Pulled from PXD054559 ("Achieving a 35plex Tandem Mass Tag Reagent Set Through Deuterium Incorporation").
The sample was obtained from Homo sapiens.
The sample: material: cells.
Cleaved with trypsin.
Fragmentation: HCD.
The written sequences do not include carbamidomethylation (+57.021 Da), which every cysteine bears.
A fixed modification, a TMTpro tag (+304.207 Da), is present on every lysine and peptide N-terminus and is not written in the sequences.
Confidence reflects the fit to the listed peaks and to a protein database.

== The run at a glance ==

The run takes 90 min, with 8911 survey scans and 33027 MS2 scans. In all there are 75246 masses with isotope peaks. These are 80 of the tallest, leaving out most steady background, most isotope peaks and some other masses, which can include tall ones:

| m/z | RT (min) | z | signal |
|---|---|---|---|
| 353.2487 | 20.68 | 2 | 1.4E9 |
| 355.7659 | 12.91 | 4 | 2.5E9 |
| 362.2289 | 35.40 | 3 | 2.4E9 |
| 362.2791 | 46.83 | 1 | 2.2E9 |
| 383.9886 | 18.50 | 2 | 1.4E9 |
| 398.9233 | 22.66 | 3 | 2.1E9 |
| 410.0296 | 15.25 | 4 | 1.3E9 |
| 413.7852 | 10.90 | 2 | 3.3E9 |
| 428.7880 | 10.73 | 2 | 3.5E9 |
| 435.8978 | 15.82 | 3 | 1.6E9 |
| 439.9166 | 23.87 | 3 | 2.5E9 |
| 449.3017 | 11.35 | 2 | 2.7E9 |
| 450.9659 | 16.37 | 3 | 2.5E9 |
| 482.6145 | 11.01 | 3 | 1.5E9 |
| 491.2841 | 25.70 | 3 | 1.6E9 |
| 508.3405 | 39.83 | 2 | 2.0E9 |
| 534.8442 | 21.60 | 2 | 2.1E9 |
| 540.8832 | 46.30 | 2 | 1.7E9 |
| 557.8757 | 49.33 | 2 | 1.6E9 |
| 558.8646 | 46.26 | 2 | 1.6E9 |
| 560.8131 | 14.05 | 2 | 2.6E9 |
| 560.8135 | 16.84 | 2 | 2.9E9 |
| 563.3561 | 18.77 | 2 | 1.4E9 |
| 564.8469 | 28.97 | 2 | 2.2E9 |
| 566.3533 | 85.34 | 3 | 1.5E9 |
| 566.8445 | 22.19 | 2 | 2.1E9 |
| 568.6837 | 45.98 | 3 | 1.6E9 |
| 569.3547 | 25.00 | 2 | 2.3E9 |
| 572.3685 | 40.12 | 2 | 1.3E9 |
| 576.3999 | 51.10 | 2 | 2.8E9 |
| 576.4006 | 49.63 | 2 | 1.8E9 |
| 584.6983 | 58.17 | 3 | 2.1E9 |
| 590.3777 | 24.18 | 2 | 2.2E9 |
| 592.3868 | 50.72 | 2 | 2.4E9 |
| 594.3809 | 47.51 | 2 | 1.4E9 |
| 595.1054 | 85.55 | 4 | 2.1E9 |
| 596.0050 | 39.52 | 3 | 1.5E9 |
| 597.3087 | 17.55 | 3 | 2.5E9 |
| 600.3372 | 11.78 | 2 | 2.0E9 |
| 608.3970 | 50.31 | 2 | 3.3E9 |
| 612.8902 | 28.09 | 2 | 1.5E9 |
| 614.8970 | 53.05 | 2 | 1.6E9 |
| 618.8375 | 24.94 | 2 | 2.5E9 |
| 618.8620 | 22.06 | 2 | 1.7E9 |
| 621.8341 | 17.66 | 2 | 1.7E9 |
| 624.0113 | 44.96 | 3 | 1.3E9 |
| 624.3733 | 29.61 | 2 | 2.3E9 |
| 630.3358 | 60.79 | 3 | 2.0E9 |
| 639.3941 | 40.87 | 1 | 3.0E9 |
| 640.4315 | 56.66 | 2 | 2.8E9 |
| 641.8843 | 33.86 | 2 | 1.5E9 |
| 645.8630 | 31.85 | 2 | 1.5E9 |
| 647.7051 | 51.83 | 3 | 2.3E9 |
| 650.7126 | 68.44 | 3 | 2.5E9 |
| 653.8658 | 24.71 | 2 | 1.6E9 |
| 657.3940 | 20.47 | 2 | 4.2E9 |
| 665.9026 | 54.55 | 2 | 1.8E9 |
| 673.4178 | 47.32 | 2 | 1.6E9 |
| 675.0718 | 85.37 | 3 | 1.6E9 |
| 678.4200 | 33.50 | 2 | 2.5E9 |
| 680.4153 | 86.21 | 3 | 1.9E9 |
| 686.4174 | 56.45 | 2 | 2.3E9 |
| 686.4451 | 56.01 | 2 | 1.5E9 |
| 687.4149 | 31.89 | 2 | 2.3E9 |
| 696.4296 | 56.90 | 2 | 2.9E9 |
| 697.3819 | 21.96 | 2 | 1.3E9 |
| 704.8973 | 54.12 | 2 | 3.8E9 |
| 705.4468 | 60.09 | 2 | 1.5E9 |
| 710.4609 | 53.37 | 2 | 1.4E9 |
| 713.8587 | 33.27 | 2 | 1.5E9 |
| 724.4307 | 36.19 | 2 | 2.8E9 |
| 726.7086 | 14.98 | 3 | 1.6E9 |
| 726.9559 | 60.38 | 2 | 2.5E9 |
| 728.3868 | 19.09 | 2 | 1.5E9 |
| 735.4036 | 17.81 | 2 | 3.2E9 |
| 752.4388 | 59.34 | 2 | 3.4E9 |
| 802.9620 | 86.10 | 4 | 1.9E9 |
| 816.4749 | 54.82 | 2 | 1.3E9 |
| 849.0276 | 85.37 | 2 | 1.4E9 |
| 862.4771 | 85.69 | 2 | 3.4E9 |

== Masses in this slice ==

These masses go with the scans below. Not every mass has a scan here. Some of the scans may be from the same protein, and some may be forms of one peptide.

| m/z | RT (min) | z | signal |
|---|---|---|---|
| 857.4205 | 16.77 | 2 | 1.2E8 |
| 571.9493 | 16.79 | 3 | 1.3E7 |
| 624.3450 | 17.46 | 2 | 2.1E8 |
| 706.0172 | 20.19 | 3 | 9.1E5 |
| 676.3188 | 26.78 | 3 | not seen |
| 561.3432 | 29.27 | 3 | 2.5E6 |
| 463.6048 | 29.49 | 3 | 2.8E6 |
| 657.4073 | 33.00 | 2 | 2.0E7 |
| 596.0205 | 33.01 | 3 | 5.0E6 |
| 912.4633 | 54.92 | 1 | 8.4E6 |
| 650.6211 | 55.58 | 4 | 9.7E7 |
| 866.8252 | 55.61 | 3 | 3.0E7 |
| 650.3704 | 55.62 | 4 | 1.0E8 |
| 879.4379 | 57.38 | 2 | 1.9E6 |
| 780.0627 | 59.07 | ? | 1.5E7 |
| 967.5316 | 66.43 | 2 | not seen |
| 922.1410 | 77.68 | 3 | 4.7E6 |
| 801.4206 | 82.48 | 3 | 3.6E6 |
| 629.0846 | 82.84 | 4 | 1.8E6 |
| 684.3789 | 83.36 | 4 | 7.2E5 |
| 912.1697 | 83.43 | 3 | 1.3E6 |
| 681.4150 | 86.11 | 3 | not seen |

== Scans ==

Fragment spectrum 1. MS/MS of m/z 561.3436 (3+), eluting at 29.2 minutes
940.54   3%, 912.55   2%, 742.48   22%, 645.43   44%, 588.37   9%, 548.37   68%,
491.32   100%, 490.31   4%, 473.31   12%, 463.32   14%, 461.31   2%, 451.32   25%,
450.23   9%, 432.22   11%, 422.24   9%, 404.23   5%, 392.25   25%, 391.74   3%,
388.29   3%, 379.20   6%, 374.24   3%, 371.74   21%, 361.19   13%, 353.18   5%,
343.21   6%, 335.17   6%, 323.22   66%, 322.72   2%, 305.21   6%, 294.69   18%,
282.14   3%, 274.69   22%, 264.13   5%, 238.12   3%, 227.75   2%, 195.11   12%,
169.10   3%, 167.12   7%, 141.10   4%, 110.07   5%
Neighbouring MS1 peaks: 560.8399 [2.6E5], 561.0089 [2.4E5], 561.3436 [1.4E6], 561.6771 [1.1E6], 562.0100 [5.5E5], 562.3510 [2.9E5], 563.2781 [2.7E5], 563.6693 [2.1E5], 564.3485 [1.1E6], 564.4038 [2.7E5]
Hits: {"VSPPPASPPPK": 0.40, "VSPPPAPSPPK": 0.25, "SVPPPAPSPPK": 0.05, "none of these": 0.30}
These differ by one swap of neighbours.
Peak annotations for the first candidate:
141.10 internal PA-28
167.12 internal PP-28
169.10 internal PA
195.11 internal PP
264.13 internal SPP-18
274.69 y2^2
282.14 internal SPP
305.21 cleaved tag
323.22 y3^2
353.18 internal PPAS
371.74 y4^2
379.20 internal SPPP
450.23 internal PPPAS
451.32 y1
463.32 a2
473.31 b2-18
491.32 b2
548.37 y2
588.37 b3
645.43 y3
742.48 y4
912.55 a7
940.54 b7

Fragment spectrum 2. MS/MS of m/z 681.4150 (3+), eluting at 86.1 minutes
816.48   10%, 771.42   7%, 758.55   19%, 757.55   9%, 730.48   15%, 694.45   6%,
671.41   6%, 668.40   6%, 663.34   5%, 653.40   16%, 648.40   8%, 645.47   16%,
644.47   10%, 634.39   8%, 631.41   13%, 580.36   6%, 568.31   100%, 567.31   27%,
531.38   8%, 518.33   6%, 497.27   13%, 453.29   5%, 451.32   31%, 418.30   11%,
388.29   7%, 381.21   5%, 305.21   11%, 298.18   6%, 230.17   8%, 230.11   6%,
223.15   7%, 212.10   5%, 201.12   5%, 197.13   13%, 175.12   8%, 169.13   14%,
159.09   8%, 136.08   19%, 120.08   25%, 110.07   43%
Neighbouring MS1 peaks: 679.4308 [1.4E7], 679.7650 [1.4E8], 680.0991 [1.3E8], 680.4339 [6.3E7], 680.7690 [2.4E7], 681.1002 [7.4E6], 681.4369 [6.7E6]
Hits: {"AAALVLQTIWGYK": 0.75, "none of these": 0.25}
Protein: Catenin delta-1 (CTNND1, O60716), if the peptide is right
Peak annotations:
136.08 imm(Y)
159.09 imm(W)
305.21 cleaved tag
451.32 y1
518.33 b3
631.41 b4
671.41 y3
730.48 b5

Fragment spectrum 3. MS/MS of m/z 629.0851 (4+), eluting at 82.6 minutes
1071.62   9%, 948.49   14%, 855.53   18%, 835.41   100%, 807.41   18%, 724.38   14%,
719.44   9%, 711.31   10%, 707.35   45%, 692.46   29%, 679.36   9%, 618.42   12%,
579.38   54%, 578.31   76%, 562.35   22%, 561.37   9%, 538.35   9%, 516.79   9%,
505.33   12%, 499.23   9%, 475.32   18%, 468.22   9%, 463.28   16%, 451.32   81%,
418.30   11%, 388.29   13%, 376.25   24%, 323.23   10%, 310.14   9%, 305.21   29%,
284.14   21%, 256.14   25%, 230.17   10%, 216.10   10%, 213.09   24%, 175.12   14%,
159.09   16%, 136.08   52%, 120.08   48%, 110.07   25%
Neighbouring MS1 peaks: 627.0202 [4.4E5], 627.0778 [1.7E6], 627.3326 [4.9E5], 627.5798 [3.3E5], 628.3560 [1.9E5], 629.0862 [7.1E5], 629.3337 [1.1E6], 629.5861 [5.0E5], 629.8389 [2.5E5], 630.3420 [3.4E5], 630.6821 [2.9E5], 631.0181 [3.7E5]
Hits: {"ASDEQIPDPWSQYLQK": 0.99}
Protein: Trafficking protein particle complex subunit 8 (TRAPPC8, Q9Y2L5)
Peak annotations:
136.08 imm(Y)
159.09 imm(W)
213.09 internal PD
216.10 internal SQ
256.14 internal PW-28
284.14 internal PW
305.21 cleaved tag
310.14 internal PDP
376.25 b1
451.32 y1
463.28 b2
499.23 internal PWSQ
561.37 y2-18
562.35 y2-17
578.31 b3
579.38 y2
679.36 a4
692.46 y3
707.35 b4
711.31 internal PDPWSQ
807.41 a5
835.41 b5
855.53 y4
948.49 b6

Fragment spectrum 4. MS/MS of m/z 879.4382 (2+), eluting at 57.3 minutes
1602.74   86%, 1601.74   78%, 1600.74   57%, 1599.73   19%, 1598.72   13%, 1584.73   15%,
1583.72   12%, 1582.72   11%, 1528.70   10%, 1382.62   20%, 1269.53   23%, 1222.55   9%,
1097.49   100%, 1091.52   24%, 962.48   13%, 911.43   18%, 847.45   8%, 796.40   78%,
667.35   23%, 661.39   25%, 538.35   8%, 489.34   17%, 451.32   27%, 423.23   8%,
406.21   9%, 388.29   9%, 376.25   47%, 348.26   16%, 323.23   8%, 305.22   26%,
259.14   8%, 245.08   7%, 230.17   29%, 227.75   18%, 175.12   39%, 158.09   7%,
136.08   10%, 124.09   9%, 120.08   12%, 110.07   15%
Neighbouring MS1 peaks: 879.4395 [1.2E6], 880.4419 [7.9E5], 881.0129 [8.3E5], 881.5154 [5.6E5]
Hits: {"AIGDGEDEMLFTR": 0.99}
Protein: Insulin receptor substrate 4 (IRS4, O14654)
Peak annotations:
120.08 imm(F)
158.09 y1-17
175.12 y1
245.08 internal ED
259.14 y2-17
305.22 cleaved tag
348.26 a1
376.25 b1
406.21 y3-17
423.23 y3
489.34 b2
661.39 b4
667.35 y5
796.40 y6
847.45 b6
911.43 y7
962.48 b7
1091.52 b8
1097.49 y9
1222.55 b9
1269.53 y11
1382.62 y12

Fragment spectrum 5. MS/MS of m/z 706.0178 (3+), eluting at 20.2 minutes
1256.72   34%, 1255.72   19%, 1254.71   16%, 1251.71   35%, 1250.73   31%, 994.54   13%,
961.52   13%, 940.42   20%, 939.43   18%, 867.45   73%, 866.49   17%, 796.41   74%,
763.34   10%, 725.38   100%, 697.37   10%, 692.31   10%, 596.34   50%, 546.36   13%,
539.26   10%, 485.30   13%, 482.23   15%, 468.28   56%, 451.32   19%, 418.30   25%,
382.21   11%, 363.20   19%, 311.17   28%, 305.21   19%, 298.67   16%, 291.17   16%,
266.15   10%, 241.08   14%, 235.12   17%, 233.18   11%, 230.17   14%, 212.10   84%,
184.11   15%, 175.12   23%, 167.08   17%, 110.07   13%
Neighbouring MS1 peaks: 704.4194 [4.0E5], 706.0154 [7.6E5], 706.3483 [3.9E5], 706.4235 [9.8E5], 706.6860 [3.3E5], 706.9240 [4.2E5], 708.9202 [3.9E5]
Hits: {"YQEAAPNVANNTGPHAAS": 0.90}
Protein: Catenin delta-1 (CTNND1, O60716)
Peak annotations:
110.07 imm(H)
184.11 internal PN-28
212.10 internal PN
235.12 internal PH
305.21 cleaved tag
311.17 internal PNV
382.21 internal APNV
468.28 b1
482.23 y5
539.26 y6
596.34 b2
725.38 b3
796.41 b4
867.45 b5
939.43 y10
940.42 y10+i

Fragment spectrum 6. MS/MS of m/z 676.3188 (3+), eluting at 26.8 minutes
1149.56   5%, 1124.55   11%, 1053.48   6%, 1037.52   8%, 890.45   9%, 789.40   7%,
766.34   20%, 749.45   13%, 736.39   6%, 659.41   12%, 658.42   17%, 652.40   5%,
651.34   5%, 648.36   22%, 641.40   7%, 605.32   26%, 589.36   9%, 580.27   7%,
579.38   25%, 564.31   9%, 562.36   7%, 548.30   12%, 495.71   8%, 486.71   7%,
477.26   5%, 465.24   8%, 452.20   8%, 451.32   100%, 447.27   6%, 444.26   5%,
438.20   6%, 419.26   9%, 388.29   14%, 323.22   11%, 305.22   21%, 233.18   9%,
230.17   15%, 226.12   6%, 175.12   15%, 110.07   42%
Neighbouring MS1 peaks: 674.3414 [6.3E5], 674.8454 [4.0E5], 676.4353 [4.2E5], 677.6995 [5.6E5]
Hits: {"CDADHSFTSLSTPER": 0.99}
Protein: PMS1 protein homolog 1 (PMS1, P54277)
Peak annotations:
110.07 imm(H)
175.12 y1
305.22 cleaved tag
452.20 b5^2
465.24 b1
486.71 b6-18^2
495.71 b6^2
580.27 b2
766.34 b4
789.40 y7
890.45 y8
1037.52 y9
1124.55 y10

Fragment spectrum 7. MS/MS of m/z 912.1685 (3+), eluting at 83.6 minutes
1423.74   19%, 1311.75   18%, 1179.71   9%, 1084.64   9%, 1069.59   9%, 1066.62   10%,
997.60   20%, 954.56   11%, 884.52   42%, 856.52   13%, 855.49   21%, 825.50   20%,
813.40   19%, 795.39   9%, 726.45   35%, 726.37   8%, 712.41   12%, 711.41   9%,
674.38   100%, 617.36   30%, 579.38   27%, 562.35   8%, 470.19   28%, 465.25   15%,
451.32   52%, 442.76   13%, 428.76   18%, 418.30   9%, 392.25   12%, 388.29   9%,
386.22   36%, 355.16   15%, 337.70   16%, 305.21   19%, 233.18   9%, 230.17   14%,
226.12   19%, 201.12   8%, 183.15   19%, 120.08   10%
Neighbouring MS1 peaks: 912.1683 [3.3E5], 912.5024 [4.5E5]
Hits: {"SGPAGPILSLNPQEDVEFQK": 0.99}
Protein: MKI67 FHA domain-interacting nucleolar phosphoprotein (NIFK, Q9BYG3)
Peak annotations:
120.08 imm(F)
201.12 internal LS
226.12 internal PQ
305.21 cleaved tag
355.16 internal PQE
392.25 b1
451.32 y1
470.19 internal PQED
562.35 y2-17
579.38 y2
617.36 b4
674.38 b5
726.45 y3
855.49 y4
856.52 a7
884.52 b7
954.56 y5
997.60 b8
1066.62 b9-18
1069.59 y6
1084.64 b9
1179.71 b10-18
1311.75 b11
1423.74 y9

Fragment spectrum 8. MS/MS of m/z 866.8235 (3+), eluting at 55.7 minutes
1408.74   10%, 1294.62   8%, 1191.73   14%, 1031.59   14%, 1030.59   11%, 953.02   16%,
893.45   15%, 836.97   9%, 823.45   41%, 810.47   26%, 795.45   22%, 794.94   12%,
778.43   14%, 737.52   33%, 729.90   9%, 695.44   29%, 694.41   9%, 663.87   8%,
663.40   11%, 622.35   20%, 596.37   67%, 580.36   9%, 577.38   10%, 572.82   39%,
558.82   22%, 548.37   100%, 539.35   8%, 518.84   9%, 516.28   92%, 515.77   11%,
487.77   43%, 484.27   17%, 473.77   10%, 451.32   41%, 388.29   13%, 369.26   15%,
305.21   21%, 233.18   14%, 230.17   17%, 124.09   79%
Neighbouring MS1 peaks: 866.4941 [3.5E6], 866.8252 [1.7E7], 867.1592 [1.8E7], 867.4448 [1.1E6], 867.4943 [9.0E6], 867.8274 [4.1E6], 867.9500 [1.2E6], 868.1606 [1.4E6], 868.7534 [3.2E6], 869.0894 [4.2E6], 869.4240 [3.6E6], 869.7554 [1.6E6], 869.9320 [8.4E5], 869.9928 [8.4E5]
Hits: {"KPIEDPANDTVDFPK": 0.99}
Protein: Catenin delta-1 (CTNND1, O60716)
Peak annotations:
305.21 cleaved tag
369.26 b1^2
451.32 y1
548.37 y2
596.37 b5^2
695.44 y3
737.52 b1
794.94 b9^2
795.45 b9^2+i
810.47 y4
1191.73 b5

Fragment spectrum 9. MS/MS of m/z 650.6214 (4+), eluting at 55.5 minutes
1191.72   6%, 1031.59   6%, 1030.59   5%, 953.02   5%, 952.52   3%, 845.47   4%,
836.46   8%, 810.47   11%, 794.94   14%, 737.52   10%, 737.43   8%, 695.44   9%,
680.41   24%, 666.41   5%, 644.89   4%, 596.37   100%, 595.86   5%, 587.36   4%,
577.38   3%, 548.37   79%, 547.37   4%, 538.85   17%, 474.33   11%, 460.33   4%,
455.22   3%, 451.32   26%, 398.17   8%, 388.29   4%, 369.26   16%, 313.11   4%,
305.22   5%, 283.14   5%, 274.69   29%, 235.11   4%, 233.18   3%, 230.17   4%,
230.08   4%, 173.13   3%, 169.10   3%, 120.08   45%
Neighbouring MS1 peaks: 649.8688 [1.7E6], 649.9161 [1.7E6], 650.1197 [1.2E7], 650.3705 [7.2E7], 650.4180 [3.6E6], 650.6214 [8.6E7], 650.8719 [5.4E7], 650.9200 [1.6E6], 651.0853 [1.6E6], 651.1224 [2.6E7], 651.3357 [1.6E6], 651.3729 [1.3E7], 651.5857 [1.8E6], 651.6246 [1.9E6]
Hits: {"KPIEDPANDTVDFPK via the M+1 peak": 0.99}
Protein: Catenin delta-1 (CTNND1, O60716)
Peak annotations:
120.08 imm(F)
169.10 internal PA
230.08 internal ND
274.69 y2^2
283.14 internal PAN
305.22 cleaved tag
369.26 b1^2
398.17 internal DPAN
451.32 y1
455.22 internal PIED
474.33 b3^2
538.85 b4^2
548.37 y2
587.36 b5-18^2
596.37 b5^2
644.89 b6^2
680.41 b7^2
695.44 y3
737.43 b8^2
737.52 b1
794.94 b9^2
810.47 y4
836.46 b10-18^2
845.47 b10^2
952.52 b12^2
953.02 b12^2+i
1191.72 b5

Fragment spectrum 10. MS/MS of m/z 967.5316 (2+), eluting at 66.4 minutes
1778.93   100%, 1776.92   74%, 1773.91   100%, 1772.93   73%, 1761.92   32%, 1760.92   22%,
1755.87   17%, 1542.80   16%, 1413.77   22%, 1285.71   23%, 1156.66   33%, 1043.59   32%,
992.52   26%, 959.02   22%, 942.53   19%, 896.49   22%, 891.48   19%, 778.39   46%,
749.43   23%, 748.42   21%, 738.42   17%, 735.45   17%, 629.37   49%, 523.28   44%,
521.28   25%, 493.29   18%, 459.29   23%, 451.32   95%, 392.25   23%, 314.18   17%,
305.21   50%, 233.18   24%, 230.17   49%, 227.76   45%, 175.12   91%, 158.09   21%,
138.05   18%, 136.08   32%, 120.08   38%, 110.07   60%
Hits: {"SEQEITALEQNVIR": 0.99}
Protein: Isoform 4 of Leucine-rich repeat flightless-interacting protein 1 (LRRFIP1, Q32MZ4-4)
Peak annotations:
158.09 y1-17
175.12 y1
305.21 cleaved tag
392.25 b1
493.29 a2
521.28 b2
629.37 y5
778.39 b4
891.48 b5
942.53 y8
959.02 p-17^2
992.52 b6
1043.59 y9
1156.66 y10
1285.71 y11
1413.77 y12
1542.80 y13

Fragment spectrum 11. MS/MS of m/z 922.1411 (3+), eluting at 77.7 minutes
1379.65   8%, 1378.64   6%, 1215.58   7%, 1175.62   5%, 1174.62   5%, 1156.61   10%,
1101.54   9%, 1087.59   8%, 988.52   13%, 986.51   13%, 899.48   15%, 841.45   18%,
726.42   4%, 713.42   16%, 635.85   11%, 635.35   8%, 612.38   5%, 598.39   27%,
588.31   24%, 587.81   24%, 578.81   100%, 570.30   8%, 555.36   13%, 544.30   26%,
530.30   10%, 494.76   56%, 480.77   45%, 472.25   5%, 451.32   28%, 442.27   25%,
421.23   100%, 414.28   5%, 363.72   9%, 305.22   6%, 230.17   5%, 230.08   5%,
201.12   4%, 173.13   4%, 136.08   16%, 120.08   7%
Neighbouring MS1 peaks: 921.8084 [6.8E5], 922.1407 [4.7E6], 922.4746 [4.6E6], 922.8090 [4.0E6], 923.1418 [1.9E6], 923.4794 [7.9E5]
Hits: {"HLGNDFVSIVYNDSGEDFK": 0.99}
Protein: Tuberin (TSC2, P49815)
Peak annotations:
120.08 imm(F)
136.08 imm(Y)
173.13 internal SI-28
201.12 internal SI
230.08 internal ND
305.22 cleaved tag
363.72 b4^2
414.28 a1
421.23 b5^2
442.27 b1
451.32 y1
494.76 b6^2
544.30 b7^2
555.36 b2
578.81 b8-18^2
587.81 b8^2
588.31 b8^2+i
598.39 y2
612.38 b3
635.35 b9-18^2
635.85 b9-18^2+i
713.42 y3
726.42 b4
841.45 b5
899.48 y5
986.51 y6
988.52 b6
1087.59 b7
1101.54 y7
1156.61 b8-18
1174.62 b8
1175.62 b8+i
1215.58 y8
1378.64 y9
1379.65 y9+i

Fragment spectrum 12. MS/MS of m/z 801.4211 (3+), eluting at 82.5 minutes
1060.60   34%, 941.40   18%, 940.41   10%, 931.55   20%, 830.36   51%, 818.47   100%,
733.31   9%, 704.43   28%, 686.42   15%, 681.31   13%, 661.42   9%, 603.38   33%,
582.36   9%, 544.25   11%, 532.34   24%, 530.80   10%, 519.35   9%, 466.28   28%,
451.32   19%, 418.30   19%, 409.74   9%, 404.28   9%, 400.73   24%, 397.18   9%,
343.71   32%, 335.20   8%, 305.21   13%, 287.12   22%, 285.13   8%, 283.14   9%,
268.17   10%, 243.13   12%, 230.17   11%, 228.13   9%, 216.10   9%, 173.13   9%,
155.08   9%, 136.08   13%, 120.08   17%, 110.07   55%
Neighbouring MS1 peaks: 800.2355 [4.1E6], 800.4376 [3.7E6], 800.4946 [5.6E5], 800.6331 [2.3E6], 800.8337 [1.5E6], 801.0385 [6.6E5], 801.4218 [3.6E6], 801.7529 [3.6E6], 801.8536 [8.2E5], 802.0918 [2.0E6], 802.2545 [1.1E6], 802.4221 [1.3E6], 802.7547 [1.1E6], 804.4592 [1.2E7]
Hits: {"LNATNIELATVQPGQNFHM": 0.99}
Protein: Proteasome subunit alpha type-5 (PSMA5, P28066)
Peak annotations:
110.07 imm(H)
120.08 imm(F)
155.08 internal PG
216.10 internal TN
228.13 internal NI
243.13 internal IE
283.14 internal QPG
285.13 internal FH
287.12 y2
305.21 cleaved tag
397.18 internal PGQN
418.30 b1
532.34 b2
544.25 internal PGQNF
603.38 b3
681.31 internal PGQNFH
686.42 b4-18
704.43 b4
733.31 y6
818.47 b5
830.36 y7
931.55 b6
941.40 y8-17
1060.60 b7

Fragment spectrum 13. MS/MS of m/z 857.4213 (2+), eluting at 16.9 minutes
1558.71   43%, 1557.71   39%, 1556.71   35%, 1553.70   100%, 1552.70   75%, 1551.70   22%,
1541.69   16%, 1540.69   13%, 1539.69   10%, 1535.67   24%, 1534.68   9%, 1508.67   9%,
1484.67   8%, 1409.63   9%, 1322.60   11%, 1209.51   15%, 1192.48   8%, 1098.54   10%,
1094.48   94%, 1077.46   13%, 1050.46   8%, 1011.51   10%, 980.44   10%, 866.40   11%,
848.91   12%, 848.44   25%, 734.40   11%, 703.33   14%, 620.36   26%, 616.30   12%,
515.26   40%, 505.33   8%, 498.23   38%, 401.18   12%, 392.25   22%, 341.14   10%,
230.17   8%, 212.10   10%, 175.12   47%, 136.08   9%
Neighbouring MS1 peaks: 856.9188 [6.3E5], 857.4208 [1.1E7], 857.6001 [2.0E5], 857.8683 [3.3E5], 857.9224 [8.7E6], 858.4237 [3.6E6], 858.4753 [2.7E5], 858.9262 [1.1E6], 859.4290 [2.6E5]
Hits: {"SLDNNYSTPNER": 0.99}
Protein: Catenin delta-1 (CTNND1, O60716)
Peak annotations:
136.08 imm(Y)
175.12 y1
212.10 internal PN
341.14 internal PNE
392.25 b1
401.18 y3-17
498.23 y4-17
505.33 b2
515.26 y4
616.30 y5
620.36 b3
703.33 y6
734.40 b4
848.44 b5
848.91 p-17^2
866.40 y7
980.44 y8
1011.51 b6
1077.46 y9-17
1094.48 y9
1098.54 b7
1192.48 y10-17
1209.51 y10
1322.60 y11

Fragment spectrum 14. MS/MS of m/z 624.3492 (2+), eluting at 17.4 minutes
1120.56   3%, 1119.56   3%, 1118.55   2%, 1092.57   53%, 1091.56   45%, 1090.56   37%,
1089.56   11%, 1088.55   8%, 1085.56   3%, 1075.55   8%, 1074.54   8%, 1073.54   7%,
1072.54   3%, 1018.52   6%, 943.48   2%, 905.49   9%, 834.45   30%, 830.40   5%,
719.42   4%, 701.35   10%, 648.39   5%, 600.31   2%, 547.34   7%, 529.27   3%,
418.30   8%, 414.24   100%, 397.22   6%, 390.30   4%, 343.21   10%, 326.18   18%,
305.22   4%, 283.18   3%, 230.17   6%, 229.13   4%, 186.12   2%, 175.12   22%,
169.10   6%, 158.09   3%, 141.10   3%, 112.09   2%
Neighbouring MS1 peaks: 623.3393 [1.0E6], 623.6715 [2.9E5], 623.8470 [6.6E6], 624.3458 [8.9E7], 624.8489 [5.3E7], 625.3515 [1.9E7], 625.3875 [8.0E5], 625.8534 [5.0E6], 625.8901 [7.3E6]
Hits: {"LETADAPAR": 0.99}
Protein: Insulin receptor substrate 4 (IRS4, O14654)
Peak annotations:
112.09 imm(R-17)
141.10 internal AP-28
158.09 y1-17
169.10 internal AP
175.12 y1
229.13 y2-17
305.22 cleaved tag
326.18 y3-17
343.21 y3
390.30 a1
397.22 y4-17
414.24 y4
418.30 b1
529.27 y5
547.34 b2
600.31 y6
648.39 b3
701.35 y7
719.42 b4
830.40 y8
834.45 b5
905.49 b6

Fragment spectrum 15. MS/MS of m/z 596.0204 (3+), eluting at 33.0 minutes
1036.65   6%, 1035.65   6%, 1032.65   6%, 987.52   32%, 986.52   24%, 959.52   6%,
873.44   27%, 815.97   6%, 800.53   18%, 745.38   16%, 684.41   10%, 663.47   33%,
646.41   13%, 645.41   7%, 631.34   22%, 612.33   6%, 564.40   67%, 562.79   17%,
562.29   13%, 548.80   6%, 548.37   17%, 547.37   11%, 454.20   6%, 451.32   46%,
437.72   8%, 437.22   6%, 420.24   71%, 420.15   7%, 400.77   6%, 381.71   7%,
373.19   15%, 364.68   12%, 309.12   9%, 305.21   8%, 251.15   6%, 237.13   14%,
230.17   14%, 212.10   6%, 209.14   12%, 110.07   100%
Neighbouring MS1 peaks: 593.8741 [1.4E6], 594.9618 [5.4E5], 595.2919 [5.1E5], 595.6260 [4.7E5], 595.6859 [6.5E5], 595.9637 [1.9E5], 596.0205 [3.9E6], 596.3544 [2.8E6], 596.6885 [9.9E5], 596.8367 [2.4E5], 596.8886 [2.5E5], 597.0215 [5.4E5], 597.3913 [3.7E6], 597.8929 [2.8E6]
Hits: {"DPNNQLHVIK": 0.99}
Protein: Trafficking protein particle complex subunit 8 (TRAPPC8, Q9Y2L5)
Peak annotations:
110.07 imm(H)
209.14 internal HV-28
212.10 internal PN
237.13 internal HV
251.15 internal LH
305.21 cleaved tag
400.77 y4^2
420.24 b1
451.32 y1
454.20 internal PNNQ
562.29 b7^2
562.79 b7^2+i
564.40 y2
631.34 b3
663.47 y3
745.38 b4
800.53 y4
873.44 b5
986.52 b6

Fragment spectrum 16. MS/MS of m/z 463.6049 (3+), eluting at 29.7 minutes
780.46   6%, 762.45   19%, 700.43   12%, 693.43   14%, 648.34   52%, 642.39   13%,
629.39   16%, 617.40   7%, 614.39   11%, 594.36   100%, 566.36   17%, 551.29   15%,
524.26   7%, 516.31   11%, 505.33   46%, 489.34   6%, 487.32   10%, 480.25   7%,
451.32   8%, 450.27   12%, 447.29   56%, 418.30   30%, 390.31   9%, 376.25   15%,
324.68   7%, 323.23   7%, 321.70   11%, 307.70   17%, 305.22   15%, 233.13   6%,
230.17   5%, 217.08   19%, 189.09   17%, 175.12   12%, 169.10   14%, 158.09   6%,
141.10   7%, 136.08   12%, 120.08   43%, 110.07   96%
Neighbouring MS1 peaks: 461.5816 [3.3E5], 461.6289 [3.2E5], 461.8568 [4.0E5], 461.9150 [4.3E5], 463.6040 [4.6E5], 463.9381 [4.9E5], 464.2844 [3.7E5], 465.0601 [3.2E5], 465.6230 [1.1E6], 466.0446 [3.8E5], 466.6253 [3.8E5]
Hits: {"ISHVPAASFR": 0.99}
Protein: Reticulon-4 receptor (RTN4R, Q9BZR6)
Peak annotations:
110.07 imm(H)
120.08 imm(F)
141.10 internal PA-28
158.09 y1-17
169.10 internal PA
175.12 y1
305.22 cleaved tag
321.70 b3^2
324.68 y6^2
390.31 a1
418.30 b1
480.25 y4
487.32 b2-18
505.33 b2
551.29 y5
614.39 a3
642.39 b3
648.34 y6

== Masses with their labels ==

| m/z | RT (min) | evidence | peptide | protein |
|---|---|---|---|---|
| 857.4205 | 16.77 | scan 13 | SLDNNYSTPNER | CTNND1 |
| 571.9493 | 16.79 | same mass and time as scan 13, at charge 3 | SLDNNYSTPNER | CTNND1 |
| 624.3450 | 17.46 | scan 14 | LETADAPAR | IRS4 |
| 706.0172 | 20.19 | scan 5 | YQEAAPNVANNTGPHAAS | CTNND1 |
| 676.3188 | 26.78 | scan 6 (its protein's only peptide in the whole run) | CDADHSFTSLSTPER | PMS1 (rests on one peptide) |
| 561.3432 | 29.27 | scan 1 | VSPPPASPPPK (only a guess) | - |
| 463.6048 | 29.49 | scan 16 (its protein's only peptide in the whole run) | ISHVPAASFR | RTN4R (rests on one peptide) |
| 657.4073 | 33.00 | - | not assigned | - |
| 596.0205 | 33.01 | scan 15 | DPNNQLHVIK | TRAPPC8 |
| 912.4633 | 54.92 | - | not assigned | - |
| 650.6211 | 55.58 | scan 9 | KPIEDPANDTVDFPK via the M+1 peak | CTNND1 |
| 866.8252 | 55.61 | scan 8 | KPIEDPANDTVDFPK | CTNND1 |
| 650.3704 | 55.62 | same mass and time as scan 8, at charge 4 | KPIEDPANDTVDFPK | CTNND1 |
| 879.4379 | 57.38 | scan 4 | AIGDGEDEMLFTR | IRS4 |
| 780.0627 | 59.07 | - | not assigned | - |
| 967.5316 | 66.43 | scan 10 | SEQEITALEQNVIR | LRRFIP1 |
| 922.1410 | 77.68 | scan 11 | HLGNDFVSIVYNDSGEDFK | TSC2 |
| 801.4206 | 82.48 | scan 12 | LNATNIELATVQPGQNFHM | PSMA5 |
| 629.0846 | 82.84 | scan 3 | ASDEQIPDPWSQYLQK | TRAPPC8 |
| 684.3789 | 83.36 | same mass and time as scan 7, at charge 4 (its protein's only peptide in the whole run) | SGPAGPILSLNPQEDVEFQK | NIFK (rests on one peptide) |
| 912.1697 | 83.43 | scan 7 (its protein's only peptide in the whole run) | SGPAGPILSLNPQEDVEFQK | NIFK (rests on one peptide) |
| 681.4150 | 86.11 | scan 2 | AAALVLQTIWGYK (uncertain) | CTNND1, if the peptide is right |

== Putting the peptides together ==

- Scans 3 and 15: 2 peptides of Trafficking protein particle complex subunit 8 (TRAPPC8, Q9Y2L5). These scans cover residues 57-66 and 236-251 of its 1435 residues.
- Scans 4 and 14: 2 peptides of Insulin receptor substrate 4 (IRS4, O14654). These scans cover residues 100-108 and 385-397 of its 1257 residues.
- Scans 5, 8, 9 and 13: 3 peptides of Catenin delta-1 (CTNND1, O60716). These scans cover residues 600-617, 634-648 and 899-910 of its 968 residues. Scan 2 may belong here too.